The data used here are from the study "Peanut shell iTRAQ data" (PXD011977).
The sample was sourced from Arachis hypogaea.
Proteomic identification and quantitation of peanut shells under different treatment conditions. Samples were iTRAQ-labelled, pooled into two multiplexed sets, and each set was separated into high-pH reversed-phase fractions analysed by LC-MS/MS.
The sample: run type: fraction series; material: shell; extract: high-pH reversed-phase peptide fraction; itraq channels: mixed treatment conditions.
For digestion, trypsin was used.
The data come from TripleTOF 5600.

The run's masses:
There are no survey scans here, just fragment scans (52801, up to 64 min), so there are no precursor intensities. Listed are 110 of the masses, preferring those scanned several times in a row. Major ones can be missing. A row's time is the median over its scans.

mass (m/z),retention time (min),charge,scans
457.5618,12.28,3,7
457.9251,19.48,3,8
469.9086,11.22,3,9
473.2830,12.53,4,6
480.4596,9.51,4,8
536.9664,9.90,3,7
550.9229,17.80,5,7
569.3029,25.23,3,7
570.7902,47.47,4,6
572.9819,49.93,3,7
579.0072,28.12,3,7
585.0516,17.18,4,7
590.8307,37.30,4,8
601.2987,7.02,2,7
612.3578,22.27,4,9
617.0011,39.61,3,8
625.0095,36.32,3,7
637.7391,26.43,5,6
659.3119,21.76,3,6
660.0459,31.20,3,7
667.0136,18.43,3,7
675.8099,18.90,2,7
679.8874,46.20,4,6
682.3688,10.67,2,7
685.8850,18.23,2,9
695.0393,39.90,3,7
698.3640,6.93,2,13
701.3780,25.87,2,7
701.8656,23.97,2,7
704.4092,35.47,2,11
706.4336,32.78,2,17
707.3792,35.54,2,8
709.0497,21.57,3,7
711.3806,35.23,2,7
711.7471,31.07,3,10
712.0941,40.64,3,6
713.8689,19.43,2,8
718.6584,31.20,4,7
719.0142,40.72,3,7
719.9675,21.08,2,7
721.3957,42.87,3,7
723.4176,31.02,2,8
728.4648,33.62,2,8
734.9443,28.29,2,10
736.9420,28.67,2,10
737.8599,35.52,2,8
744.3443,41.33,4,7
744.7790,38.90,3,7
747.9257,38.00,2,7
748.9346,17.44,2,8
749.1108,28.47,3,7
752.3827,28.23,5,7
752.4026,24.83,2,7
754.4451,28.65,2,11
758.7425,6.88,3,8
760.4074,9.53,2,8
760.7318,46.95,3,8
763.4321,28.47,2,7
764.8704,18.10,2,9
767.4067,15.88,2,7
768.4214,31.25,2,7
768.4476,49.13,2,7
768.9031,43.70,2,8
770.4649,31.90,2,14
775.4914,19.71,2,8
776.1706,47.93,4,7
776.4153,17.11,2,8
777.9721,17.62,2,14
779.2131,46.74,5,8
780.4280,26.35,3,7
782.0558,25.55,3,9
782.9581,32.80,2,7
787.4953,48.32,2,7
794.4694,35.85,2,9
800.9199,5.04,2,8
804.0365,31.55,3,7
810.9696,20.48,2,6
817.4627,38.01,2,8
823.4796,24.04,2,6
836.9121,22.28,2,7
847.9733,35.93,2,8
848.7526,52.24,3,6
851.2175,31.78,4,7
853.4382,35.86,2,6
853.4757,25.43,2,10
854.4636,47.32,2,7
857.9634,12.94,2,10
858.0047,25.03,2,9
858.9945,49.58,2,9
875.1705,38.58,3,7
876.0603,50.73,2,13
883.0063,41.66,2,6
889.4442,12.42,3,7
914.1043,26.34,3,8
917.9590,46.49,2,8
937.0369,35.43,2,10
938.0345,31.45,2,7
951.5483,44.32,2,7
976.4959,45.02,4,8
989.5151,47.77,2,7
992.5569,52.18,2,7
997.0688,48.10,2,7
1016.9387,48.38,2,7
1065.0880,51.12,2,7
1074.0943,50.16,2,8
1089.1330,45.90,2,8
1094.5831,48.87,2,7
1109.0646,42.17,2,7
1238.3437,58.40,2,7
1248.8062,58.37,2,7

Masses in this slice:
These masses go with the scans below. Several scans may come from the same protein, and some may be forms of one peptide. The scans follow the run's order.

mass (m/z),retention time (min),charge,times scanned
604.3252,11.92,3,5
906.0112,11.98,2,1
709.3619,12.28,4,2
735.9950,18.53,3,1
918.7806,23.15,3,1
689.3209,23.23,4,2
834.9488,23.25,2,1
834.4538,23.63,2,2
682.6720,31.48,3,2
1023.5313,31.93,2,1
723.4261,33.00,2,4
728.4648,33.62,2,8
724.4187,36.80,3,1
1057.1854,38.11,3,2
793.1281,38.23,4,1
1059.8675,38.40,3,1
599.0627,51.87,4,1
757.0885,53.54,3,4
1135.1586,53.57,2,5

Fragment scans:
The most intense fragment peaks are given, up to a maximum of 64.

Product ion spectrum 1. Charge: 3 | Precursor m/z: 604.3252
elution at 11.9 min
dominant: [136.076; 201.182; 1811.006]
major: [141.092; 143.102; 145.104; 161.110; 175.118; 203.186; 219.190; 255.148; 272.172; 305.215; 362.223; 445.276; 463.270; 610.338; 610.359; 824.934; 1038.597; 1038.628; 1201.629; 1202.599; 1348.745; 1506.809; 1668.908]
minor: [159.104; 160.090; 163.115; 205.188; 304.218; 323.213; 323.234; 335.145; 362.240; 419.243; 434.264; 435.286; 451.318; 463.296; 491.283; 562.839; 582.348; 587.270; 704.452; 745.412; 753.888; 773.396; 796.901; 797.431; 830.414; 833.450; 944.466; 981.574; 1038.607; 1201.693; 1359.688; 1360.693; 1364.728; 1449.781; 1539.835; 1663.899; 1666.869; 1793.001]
Putative peptide: [iTRAQ8plex]-GTFYGNYK[iTRAQ8plex]PR
Reliability: very high
Other contenders: -
Fragment ions:
y1+	175.118
y2+	272.172
y4++	434.264
y5+	981.574
y5++	491.283
y6+	1038.597
y8+	1348.745
y9+	1449.781
b1+	362.240
b3+	610.359
b6+	944.466
b8+	1539.835
y2-NH3+	255.148
b2-H2O+	445.276
a2+	435.286
a3+	582.348
prec+	1811.006
Imm-Y	136.076

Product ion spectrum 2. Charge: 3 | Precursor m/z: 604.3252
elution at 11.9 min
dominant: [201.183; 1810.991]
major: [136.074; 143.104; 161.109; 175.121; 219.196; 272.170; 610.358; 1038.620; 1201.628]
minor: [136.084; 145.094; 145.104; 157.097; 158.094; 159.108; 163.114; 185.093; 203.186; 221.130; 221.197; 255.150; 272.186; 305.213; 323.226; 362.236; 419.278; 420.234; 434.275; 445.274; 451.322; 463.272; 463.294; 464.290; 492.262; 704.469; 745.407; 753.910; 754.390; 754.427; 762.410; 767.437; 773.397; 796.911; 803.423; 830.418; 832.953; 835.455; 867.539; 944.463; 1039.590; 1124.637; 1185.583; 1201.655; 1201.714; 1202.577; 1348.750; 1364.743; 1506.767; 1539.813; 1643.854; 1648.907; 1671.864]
The same precursor as scan 1 and at about the same time. The peaks in common include scan 1's b3+, b6+, b8+, y1+, y2+, y4++, y6+ and y8+.
Putative peptide: [iTRAQ8plex]-GTFYGNYK[iTRAQ8plex]PR
Reliability: very high
Other contenders: -
Fragment ions:
y1+	175.121
y2+	272.170
y3+	704.469
y4+	867.539
y4++	434.275
y6+	1038.620
y7+	1201.655
y8+	1348.750
b1+	362.236
b3+	610.358
b6+	944.463
b8+	1539.813
y1-NH3+	158.094
b2-H2O+	445.274
int. GNYK[iTRAQ8plex]	767.437
Imm-Y	136.074
cleaved tag	305.213

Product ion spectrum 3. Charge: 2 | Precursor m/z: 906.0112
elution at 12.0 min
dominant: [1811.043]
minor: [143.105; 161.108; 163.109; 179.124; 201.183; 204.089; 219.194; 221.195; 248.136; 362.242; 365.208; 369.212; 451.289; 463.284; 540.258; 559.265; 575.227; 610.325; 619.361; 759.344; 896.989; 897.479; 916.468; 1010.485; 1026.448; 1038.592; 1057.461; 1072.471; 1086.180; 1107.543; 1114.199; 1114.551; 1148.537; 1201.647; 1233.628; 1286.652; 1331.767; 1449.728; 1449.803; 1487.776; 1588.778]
Putative peptide: [iTRAQ8plex]-GTFYGNYK[iTRAQ8plex]PR
Reliability: high
Other contenders: -
Fragment ions:
y6+	1038.592
y7+	1201.647
y9+	1449.803
b2+	463.284
b7+	1107.543
prec-H2O++	896.989
prec-NH3++	897.479

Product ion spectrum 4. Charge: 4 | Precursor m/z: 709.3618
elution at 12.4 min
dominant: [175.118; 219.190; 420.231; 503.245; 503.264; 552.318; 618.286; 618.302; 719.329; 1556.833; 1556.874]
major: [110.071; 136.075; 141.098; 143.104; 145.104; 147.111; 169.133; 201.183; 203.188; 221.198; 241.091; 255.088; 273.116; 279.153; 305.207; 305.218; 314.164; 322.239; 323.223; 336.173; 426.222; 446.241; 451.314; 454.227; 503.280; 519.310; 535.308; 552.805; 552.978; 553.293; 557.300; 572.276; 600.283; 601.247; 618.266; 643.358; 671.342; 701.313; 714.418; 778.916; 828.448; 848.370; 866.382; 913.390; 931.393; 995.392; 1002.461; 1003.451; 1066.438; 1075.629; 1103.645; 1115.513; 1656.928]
Putative peptide: [iTRAQ8plex]-DHNK[iTRAQ8plex]PVQEVIAEM[Oxidation]TN[Deamidated]GGVDR
Reliability: very high
Other contenders: -
Fragment ions:
y1+	175.118
y4+	446.241
y5+	503.264
y6+	618.286
y7+	719.329
y8+	866.382
y9+	995.392
y10+	1066.438
b2+	557.300
b2++	279.153
b3+	671.342
b3++	336.173
b4+	1103.645
b4++	552.318
b7++	714.418
b8+	1556.874
y2-NH3+	273.116
y6-H2O+	600.283
y6-NH3+	601.247
y7-H2O+	701.313
y8-H2O+	848.370
a3+	643.358
int. PVQE	454.227
Imm-H	110.071

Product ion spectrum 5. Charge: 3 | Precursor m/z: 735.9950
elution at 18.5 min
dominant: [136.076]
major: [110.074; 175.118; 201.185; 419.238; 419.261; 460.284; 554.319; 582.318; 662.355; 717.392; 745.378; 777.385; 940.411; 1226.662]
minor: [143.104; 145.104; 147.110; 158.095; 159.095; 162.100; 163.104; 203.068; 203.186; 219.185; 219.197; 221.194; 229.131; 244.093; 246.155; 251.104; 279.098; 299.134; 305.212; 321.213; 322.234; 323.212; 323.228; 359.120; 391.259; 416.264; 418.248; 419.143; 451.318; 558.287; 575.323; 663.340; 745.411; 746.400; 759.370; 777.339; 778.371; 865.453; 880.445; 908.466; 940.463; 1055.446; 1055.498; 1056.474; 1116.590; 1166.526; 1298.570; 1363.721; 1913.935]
Putative peptide: [iTRAQ8plex]-NYYYDQDYDSDTLAR
Reliability: very high
Other contenders: -
Fragment ions:
y1+	175.118
y2+	246.155
y4+	460.284
y5+	575.323
y6+	662.355
y7+	777.385
y9+	1055.446
y11+	1298.570
b1+	419.261
b2+	582.318
b3+	745.378
y1-NH3+	158.095
y2-NH3+	229.131
y5-NH3+	558.287
y7-H2O+	759.370
a1+	391.259
a2+	554.319
a3+	717.392
int. DS	203.068
int. DQ	244.093
int. YD-CO	251.104
int. YD	279.098
int. DQD	359.120
int. DSDT	419.143
Imm-Y	136.076
cleaved tag	305.212

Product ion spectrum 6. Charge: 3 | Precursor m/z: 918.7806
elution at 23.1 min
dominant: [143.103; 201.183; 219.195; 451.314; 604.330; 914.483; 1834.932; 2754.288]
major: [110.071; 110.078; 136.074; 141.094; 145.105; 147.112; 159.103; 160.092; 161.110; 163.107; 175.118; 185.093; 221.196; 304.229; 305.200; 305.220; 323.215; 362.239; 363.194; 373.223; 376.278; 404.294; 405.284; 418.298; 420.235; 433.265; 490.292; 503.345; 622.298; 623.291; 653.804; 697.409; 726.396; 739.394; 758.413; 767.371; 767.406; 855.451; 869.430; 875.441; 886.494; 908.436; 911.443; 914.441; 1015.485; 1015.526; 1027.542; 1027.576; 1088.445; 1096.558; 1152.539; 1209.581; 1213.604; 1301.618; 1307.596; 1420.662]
Putative peptide: [iTRAQ8plex]-GQNYFIC[Carbamidomethyl]NFPGHC[Carbamidomethyl]ESGMK[iTRAQ8plex]
Reliability: very high
Other contenders: -
Fragment ions:
y1+	451.314
y5+	855.451
y6+	1015.485
y7+	1152.539
y8+	1209.581
y9++	653.804
b1+	362.239
b2+	490.292
b3+	604.330
b4+	767.406
b5+	914.483
b6+	1027.542
b8+	1301.618
prec+	2754.288
Imm-H	110.071
Imm-Y	136.074

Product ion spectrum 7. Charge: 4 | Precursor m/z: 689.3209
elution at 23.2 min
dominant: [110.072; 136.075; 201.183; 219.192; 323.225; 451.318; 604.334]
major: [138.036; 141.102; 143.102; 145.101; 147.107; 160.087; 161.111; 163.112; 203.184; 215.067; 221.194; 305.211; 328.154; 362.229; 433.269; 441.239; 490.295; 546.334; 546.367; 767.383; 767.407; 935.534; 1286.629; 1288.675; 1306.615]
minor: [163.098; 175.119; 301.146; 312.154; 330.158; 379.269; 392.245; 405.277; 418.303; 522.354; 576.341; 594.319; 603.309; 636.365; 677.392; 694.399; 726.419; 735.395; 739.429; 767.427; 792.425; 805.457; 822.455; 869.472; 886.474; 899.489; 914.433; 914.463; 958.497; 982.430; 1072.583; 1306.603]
The same neutral mass as scan 6, at another charge and at about the same time. The peaks in common include that scan's b1+, b2+, b3+, b4+, b5+ and y1+.
Putative peptide: [iTRAQ8plex]-GQNYFIC[Carbamidomethyl]NFPGHC[Carbamidomethyl]ESGMK[iTRAQ8plex]
Reliability: high
Other contenders: -
Fragment ions:
y1+	451.318
y4+	726.419
y9+	1306.615
b1+	362.229
b2+	490.295
b3+	604.334
b4+	767.407
b5+	914.463
a3+	576.341
a5+	886.474
Imm-H	110.072
Imm-Y	136.075
cleaved tag	305.211

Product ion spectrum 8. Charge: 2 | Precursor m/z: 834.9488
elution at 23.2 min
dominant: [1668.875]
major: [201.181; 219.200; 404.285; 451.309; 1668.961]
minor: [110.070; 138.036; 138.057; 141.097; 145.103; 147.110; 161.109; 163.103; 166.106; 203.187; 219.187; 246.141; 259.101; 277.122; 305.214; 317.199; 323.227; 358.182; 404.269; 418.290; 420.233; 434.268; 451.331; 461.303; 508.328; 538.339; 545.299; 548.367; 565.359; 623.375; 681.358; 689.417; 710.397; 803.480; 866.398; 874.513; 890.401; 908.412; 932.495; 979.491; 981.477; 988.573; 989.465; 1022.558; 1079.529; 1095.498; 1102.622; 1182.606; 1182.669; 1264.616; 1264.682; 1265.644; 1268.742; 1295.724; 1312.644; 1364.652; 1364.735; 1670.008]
Putative peptide: [iTRAQ8plex]-VGLDLGGGSGSFAAR via the M+1 peak
Reliability: moderate
Other contenders: -
Fragment ions:
y3+	317.199
y10+	866.398
y11+	979.491
y14+	1264.616
b1+	404.285
b2+	461.303
b4+	689.417
cleaved tag	305.214

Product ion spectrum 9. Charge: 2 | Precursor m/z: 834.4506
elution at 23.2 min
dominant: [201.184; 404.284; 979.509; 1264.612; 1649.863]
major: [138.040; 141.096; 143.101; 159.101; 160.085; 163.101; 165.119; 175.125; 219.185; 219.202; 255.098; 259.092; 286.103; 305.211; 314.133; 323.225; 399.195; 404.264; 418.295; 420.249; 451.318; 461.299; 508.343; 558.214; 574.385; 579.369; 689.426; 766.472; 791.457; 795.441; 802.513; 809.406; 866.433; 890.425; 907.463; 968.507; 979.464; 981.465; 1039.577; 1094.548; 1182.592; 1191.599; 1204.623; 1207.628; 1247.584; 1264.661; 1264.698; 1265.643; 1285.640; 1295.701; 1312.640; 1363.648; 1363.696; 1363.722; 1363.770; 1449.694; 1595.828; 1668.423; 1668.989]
Putative peptide: [iTRAQ8plex]-VGLDLGGGSGSFAAR
Reliability: high
Other contenders: -
Fragment ions:
y9+	809.406
y10+	866.433
y11+	979.509
y12+	1094.548
y13+	1207.628
y14+	1264.612
b1+	404.284
b2+	461.299
b3+	574.385
b4+	689.426
b5+	802.513
y14-NH3+	1247.584

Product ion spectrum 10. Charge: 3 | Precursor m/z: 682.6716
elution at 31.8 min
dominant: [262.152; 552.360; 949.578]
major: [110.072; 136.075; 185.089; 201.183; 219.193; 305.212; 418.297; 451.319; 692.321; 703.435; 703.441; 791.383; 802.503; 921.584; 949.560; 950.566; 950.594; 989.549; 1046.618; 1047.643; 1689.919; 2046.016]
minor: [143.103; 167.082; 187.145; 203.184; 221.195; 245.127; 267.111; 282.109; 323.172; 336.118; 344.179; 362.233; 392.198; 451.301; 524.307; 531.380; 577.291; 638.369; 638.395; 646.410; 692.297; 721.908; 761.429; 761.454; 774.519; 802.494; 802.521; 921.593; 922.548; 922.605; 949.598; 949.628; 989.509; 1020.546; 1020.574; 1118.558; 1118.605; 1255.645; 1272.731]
Putative peptide: [iTRAQ8plex]-LIDDLDEHVDVTDSR
Reliability: very high
Other contenders: -
Fragment ions:
y2+	262.152
y5+	577.291
y6+	692.321
y7+	791.383
b1+	418.297
b2+	531.380
b3+	646.410
b4+	761.429
b6+	989.549
b7+	1118.605
b8+	1255.645
y2-NH3+	245.127
y12-NH3++	692.297
prec+	2046.016
Imm-H	110.072
cleaved tag	305.212

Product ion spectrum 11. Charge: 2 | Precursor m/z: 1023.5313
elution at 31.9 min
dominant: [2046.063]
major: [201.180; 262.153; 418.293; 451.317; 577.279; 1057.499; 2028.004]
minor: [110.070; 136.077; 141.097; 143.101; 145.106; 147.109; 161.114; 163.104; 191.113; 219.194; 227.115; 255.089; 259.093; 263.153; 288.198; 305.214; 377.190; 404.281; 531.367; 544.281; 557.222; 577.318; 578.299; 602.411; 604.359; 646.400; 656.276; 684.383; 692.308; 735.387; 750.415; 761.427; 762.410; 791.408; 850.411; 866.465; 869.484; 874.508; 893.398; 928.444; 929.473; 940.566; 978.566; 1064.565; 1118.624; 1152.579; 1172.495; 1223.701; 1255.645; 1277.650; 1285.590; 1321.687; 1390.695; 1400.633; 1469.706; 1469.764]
The same neutral mass as scan 10, in a different charge state and at about the same time. Recurring here: that scan's b1+, b2+, b3+, b4+, b8+, y2+, y5+ and y6+.
Putative peptide: [iTRAQ8plex]-LIDDLDEHVDVTDSR
Reliability: very high
Other contenders: -
Fragment ions:
y2+	262.153
y5+	577.279
y6+	692.308
y8+	928.444
y9+	1057.499
y10+	1172.495
y11+	1285.590
y12+	1400.633
b1+	418.293
b2+	531.367
b3+	646.400
b4+	761.427
b5+	874.508
b8+	1255.645
b10+	1469.764
b10++	735.387
Imm-H	110.070

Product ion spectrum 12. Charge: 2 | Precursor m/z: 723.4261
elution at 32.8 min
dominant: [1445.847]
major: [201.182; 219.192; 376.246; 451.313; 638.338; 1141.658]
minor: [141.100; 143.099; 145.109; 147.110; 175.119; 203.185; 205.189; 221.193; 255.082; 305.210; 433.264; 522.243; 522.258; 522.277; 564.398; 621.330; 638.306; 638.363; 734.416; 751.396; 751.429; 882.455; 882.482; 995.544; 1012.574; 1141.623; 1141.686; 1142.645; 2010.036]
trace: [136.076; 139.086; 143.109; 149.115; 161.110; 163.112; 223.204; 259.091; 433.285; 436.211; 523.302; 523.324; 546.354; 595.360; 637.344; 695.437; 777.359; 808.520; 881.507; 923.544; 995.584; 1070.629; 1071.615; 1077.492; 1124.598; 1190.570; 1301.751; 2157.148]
Putative peptide: [iTRAQ8plex]-AFDLMLK[iTRAQ8plex]
Reliability: very high
Other contenders: -
Fragment ions:
y1+	451.313
y2+	564.398
y3+	695.437
y4+	808.520
y5+	923.544
y6+	1070.629
b1+	376.246
b3+	638.338
b4+	751.429
b5+	882.455
b6+	995.544
prec+	1445.847
cleaved tag	305.210

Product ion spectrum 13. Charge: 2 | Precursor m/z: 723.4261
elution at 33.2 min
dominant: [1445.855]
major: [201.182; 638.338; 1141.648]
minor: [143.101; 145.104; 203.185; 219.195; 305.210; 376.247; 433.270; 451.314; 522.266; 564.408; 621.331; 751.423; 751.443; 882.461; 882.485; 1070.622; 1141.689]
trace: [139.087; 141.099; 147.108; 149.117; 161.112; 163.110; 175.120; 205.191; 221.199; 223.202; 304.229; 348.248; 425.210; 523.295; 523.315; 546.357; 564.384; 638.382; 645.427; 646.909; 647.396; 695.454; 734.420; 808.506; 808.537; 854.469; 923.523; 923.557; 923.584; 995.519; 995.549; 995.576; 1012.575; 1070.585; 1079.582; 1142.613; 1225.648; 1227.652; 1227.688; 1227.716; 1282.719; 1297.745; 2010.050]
The same precursor as scan 12 and at about the same time. The peaks in common include that scan's b5+, b6+, y1+, y2+, y3+, y4+, y5+ and y6+.
Putative peptide: [iTRAQ8plex]-AFDLMLK[iTRAQ8plex]
Reliability: very high
Other contenders: -
Fragment ions:
y1+	451.314
y2+	564.408
y3+	695.454
y4+	808.537
y5+	923.557
y6+	1070.622
b1+	376.247
b2+	523.315
b3+	638.338
b4+	751.423
b5+	882.461
b6+	995.549
a1+	348.248
a5+	854.469
prec+	1445.855
cleaved tag	305.210

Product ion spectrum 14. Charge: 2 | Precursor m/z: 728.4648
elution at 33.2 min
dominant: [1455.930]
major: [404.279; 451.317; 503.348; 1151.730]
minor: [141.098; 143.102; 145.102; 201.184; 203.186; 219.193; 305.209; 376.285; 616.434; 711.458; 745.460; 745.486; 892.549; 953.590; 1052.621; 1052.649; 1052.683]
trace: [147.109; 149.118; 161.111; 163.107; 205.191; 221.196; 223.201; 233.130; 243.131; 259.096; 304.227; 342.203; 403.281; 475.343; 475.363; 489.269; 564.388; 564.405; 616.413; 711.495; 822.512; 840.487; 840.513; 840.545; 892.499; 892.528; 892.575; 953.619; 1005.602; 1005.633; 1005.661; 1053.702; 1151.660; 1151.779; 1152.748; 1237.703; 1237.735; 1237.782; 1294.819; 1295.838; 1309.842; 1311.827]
Putative peptide: [iTRAQ8plex]-VVIEFIK[iTRAQ8plex]
Reliability: low
Other contenders: [iTRAQ8plex]-VVIEFLK[iTRAQ8plex] - low
Mass alone cannot separate the I and L versions.
Fragment ions, taking the likeliest candidate:
y1+	451.317
y2+	564.405
y3+	711.458
y4+	840.513
y5+	953.590
y6+	1052.649
b1+	404.279
b2+	503.348
b3+	616.434
b4+	745.486
b5+	892.549
b6+	1005.633
y4-H2O+	822.512
a1+	376.285
a2+	475.363
prec+	1455.930
int. VIE	342.203
int. VIEF	489.269
cleaved tag	305.209

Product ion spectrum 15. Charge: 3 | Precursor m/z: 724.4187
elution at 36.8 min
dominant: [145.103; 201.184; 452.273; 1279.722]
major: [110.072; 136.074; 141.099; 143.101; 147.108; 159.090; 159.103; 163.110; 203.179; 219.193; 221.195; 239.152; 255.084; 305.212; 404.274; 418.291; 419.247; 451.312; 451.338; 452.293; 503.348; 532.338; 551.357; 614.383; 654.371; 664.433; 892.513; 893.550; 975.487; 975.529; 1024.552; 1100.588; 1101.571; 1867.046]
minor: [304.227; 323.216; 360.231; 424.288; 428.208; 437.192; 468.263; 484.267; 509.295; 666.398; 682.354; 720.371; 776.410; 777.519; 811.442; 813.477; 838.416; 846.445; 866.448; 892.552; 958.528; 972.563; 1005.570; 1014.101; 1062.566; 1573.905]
Putative peptide: [iTRAQ8plex]-FVILDVRPEAEFK[iTRAQ8plex]
Reliability: very high
Other contenders: -
Fragment ions:
y1+	451.312
y6+	1024.552
y8+	1279.722
b1+	452.273
b2+	551.357
b3+	664.433
b4+	777.519
b5+	892.552
b11+	1573.905
b8-NH3++	614.383
a1+	424.288
cleaved tag	305.212

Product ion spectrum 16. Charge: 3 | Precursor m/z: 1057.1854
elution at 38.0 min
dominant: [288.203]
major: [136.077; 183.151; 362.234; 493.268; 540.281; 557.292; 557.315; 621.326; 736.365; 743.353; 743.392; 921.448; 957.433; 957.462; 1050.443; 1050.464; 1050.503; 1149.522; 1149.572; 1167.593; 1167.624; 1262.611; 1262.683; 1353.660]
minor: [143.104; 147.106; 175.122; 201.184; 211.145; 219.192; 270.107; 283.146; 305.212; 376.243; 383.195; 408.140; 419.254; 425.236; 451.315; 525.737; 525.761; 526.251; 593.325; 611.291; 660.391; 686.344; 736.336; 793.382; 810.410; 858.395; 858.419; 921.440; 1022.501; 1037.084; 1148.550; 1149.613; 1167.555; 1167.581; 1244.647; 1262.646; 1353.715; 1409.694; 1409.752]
Putative peptide: [iTRAQ8plex]-GMQDGQEVLFYEDGEPIVDGEPGDLR
Reliability: very high
Other contenders: -
Fragment ions:
y1+	175.122
y2+	288.203
y5+	557.315
y6+	686.344
y8+	858.395
y9+	957.462
y11+	1167.593
y13+	1353.660
b1+	362.234
b2+	493.268
b3+	621.326
b4+	736.365
b5+	793.382
b6+	921.440
b7+	1050.464
b8+	1149.572
b9+	1262.646
b10+	1409.694
y5-NH3+	540.281
b9-H2O+	1244.647
int. PI-CO	183.151
int. PI	211.145
int. PGD	270.107
int. PGDL	383.195
int. YED	408.140
int. PIVD	425.236
Imm-Y	136.077
cleaved tag	305.212

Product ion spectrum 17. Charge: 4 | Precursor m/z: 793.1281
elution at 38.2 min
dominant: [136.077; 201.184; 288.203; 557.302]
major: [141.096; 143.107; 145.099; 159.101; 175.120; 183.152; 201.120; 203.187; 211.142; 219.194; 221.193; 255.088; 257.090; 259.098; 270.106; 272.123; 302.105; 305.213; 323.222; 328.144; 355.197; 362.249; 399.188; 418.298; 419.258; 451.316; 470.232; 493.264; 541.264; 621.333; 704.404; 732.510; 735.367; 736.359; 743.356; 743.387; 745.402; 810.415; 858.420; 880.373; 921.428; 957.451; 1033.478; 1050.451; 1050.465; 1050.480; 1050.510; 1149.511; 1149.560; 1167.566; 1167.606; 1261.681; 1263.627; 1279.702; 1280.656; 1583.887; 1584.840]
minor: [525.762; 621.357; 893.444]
Same neutral mass as scan 16, in a different charge state and at about the same time. Shared peaks include scan 16's b6+, b7+, b8+, y1+, y2+, y5+, y9+ and y11+.
Putative peptide: [iTRAQ8plex]-GMQDGQEVLFYEDGEPIVDGEPGDLR
Reliability: high
Other contenders: -
Fragment ions:
y1+	175.120
y2+	288.203
y5+	557.302
y7+	743.356
y9+	957.451
y11+	1167.606
b3+	621.333
b4+	736.359
b6+	921.428
b7+	1050.480
b8+	1149.560
y9-H2O++	470.232
a6+	893.444
int. PGD	270.106
int. VDG	272.123
Imm-Y	136.077
cleaved tag	305.213

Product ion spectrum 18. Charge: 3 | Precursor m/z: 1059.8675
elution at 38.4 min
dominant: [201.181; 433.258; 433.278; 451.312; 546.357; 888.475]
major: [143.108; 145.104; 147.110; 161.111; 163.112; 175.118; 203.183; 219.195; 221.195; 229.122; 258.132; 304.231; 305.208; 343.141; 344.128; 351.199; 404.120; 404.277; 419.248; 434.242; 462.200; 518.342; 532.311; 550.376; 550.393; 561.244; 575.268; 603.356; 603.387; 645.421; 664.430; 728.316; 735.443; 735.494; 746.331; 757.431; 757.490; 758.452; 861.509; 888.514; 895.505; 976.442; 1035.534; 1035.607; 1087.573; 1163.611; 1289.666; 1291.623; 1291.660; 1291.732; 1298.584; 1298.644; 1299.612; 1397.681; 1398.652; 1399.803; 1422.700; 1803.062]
Putative peptide: [iTRAQ8plex]-QIGPGMFQQMTEQVC[Carbamidomethyl]DQC[Carbamidomethyl]ANVK[iTRAQ8plex]
Reliability: very high
Other contenders: -
Fragment ions:
y1+	451.312
y2+	550.393
y3+	664.430
y5+	895.505
y9+	1397.681
b1+	433.278
b2+	546.357
b3+	603.387
b6+	888.475
b8+	1163.611
b9+	1291.660
b10+	1422.700
int. GPGM	343.141

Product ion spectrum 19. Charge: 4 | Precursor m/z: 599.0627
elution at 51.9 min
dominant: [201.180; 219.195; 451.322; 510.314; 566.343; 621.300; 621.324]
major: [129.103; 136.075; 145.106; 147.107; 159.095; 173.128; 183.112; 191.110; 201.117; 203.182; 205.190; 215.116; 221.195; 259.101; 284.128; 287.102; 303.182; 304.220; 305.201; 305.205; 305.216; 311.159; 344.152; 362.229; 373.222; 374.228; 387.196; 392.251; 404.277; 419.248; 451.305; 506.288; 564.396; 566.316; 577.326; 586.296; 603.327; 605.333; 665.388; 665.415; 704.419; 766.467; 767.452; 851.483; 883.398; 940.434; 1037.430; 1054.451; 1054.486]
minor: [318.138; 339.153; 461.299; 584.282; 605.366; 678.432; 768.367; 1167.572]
Putative peptide: [iTRAQ8plex]-SNDFDGNLFSILTVDK[iTRAQ8plex]
Reliability: very high
Other contenders: -
Fragment ions:
y1+	451.322
y2+	566.343
y3+	665.415
y4+	766.467
b1+	392.251
b2+	506.288
b3+	621.324
b5+	883.398
b6+	940.434
b7+	1054.486
b8+	1167.572
y8-NH3++	605.366
b7-NH3+	1037.430
int. DGN	287.102
cleaved tag	305.216

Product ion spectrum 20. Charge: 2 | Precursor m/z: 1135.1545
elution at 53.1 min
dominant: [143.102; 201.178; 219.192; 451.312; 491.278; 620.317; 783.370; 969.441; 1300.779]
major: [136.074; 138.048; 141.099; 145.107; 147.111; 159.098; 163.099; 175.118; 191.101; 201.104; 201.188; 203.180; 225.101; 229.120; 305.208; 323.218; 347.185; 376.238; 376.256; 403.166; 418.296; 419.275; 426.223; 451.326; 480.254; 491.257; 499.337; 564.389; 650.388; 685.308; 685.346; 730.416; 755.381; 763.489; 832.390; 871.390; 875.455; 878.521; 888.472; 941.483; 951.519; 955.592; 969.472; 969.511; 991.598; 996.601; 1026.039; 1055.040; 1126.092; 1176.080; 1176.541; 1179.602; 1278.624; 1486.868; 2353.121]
Putative peptide: [iTRAQ8plex]-ADEYWPLVLDIAQK[iTRAQ8plex]
Reliability: very high
Other contenders: -
Fragment ions:
y1+	451.312
y4+	763.489
y5+	878.521
y6+	991.598
y10+	1486.868
b1+	376.256
b2+	491.278
b3+	620.317
b4+	783.370
b5+	969.472
b7+	1179.602
a4+	755.381
Imm-Y	136.074

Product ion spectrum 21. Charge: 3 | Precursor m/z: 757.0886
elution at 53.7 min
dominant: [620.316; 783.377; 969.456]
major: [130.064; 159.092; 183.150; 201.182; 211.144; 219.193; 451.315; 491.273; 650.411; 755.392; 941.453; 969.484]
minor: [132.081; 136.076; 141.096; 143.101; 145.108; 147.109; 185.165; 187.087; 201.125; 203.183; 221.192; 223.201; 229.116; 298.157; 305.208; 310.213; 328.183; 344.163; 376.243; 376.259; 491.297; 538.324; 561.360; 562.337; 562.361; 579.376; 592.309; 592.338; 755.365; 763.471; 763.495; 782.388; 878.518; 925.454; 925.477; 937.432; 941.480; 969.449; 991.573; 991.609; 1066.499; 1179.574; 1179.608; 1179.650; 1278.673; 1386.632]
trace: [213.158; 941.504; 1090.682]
Same neutral mass as scan 20, in a different charge state. Shared peaks include that scan's b3+, b4+, b5+, b7+, y1+, y4+, y5+ and y6+.
Putative peptide: [iTRAQ8plex]-ADEYWPLVLDIAQK[iTRAQ8plex]
Reliability: very high
Other contenders: -
Fragment ions:
y1+	451.315
y2+	579.376
y3+	650.411
y4+	763.495
y5+	878.518
y6+	991.609
y7+	1090.682
b1+	376.243
b2+	491.273
b3+	620.316
b4+	783.377
b5+	969.456
b6+	1066.499
b7+	1179.608
b8+	1278.673
y2-H2O+	561.360
int. PL-CO	183.150
int. LV-CO	185.165
int. PL	211.144
int. LV	213.158
int. LD	229.116
int. PLV	310.213
int. VLD	328.183
int. PLVLD	538.324
Imm-Y	136.076
Imm-W	159.092

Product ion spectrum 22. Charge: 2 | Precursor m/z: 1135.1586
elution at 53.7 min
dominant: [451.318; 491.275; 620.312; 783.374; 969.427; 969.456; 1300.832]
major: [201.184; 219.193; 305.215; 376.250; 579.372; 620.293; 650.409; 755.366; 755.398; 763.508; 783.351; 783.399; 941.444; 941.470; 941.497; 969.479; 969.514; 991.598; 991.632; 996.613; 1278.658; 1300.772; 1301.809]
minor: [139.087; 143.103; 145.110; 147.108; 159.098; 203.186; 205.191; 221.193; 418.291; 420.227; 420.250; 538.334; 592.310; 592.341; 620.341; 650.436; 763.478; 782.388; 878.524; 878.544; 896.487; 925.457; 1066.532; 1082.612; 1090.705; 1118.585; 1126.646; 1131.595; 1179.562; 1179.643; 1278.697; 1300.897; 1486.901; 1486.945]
Same precursor as scan 20. Recurring here: that scan's b1+, b2+, b3+, b4+, b5+, y1+, y5+ and y6+.
Putative peptide: [iTRAQ8plex]-ADEYWPLVLDIAQK[iTRAQ8plex]
Reliability: very high
Other contenders: -
Fragment ions:
y1+	451.318
y2+	579.372
y3+	650.409
y4+	763.508
y5+	878.524
y6+	991.598
y9+	1300.832
y10+	1486.901
b1+	376.250
b2+	491.275
b3+	620.312
b4+	783.374
b5+	969.456
b6+	1066.532
b8+	1278.658
a5+	941.470
prec-NH3++	1126.646

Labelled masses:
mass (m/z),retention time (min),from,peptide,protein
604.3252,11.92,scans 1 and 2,[iTRAQ8plex]-GTFYGNYK[iTRAQ8plex]PR,Alcohol dehydrogenase 1 (A0A445BSX5)
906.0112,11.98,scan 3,[iTRAQ8plex]-GTFYGNYK[iTRAQ8plex]PR,Alcohol dehydrogenase 1 (A0A445BSX5)
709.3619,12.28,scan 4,[iTRAQ8plex]-DHNK[iTRAQ8plex]PVQEVIAEM[Oxidation]TN[Deamidated]GGVDR,Alcohol dehydrogenase 1 (A0A445BSX5)
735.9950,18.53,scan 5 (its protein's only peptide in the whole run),[iTRAQ8plex]-NYYYDQDYDSDTLAR,K Homology domain-containing protein (A0A445BSJ2) (rests on one peptide)
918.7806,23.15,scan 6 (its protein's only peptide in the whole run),[iTRAQ8plex]-GQNYFIC[Carbamidomethyl]NFPGHC[Carbamidomethyl]ESGMK[iTRAQ8plex],Basic blue protein (A0A444ZTX7) (rests on one peptide)
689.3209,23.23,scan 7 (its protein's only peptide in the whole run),[iTRAQ8plex]-GQNYFIC[Carbamidomethyl]NFPGHC[Carbamidomethyl]ESGMK[iTRAQ8plex],Basic blue protein (A0A444ZTX7) (rests on one peptide)
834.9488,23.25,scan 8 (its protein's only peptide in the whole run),[iTRAQ8plex]-VGLDLGGGSGSFAAR via the M+1 peak (uncertain),"Methyltransferase type 11 domain-containing protein (A0A445BRC1), if the peptide is right (rests on one peptide)"
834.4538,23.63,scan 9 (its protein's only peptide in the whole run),[iTRAQ8plex]-VGLDLGGGSGSFAAR,Methyltransferase type 11 domain-containing protein (A0A445BRC1) (rests on one peptide)
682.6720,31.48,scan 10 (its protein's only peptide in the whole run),[iTRAQ8plex]-LIDDLDEHVDVTDSR,t-SNARE coiled-coil homology domain-containing protein (A0A445EWR8) (rests on one peptide)
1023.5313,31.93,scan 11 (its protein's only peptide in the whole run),[iTRAQ8plex]-LIDDLDEHVDVTDSR,t-SNARE coiled-coil homology domain-containing protein (A0A445EWR8) (rests on one peptide)
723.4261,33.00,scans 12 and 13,[iTRAQ8plex]-AFDLMLK[iTRAQ8plex],Alcohol dehydrogenase 1 (A0A445BSX5)
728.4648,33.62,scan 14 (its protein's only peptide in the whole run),[iTRAQ8plex]-VVIEFIK[iTRAQ8plex] (I or L uncertain),Nucleoside phosphorylase domain-containing protein (A0A444X720) (rests on one peptide)
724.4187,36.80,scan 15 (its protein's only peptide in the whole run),[iTRAQ8plex]-FVILDVRPEAEFK[iTRAQ8plex],Rhodanese domain-containing protein (A0A445CB69) (rests on one peptide)
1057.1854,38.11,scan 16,[iTRAQ8plex]-GMQDGQEVLFYEDGEPIVDGEPGDLR,DnaJ protein ERDJ3B (A0A6B9V5S8)
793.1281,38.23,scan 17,[iTRAQ8plex]-GMQDGQEVLFYEDGEPIVDGEPGDLR,DnaJ protein ERDJ3B (A0A6B9V5S8)
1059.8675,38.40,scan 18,[iTRAQ8plex]-QIGPGMFQQMTEQVC[Carbamidomethyl]DQC[Carbamidomethyl]ANVK[iTRAQ8plex],DnaJ protein ERDJ3B (A0A6B9V5S8)
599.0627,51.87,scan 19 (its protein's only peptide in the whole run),[iTRAQ8plex]-SNDFDGNLFSILTVDK[iTRAQ8plex],glycerophosphodiester phosphodiesterase (A0A445EWP0) (rests on one peptide)
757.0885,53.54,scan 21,[iTRAQ8plex]-ADEYWPLVLDIAQK[iTRAQ8plex],tyrosine--tRNA ligase (A0A445E7G1)
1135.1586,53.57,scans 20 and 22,[iTRAQ8plex]-ADEYWPLVLDIAQK[iTRAQ8plex],tyrosine--tRNA ligase (A0A445E7G1)

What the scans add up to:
- Scans 1, 2, 3, 4, 12 and 13: 3 peptides of Alcohol dehydrogenase 1 (Ahy_A08g038116, A0A445BSX5). These scans cover residues 249-268, 320-329 and 362-368 of its 985 residues.
- Scans 16, 17 and 18: 2 peptides of DnaJ protein ERDJ3B (DS421_19g642710, A0A6B9V5S8). These scans cover residues 187-208 and 223-248 of its 350 residues.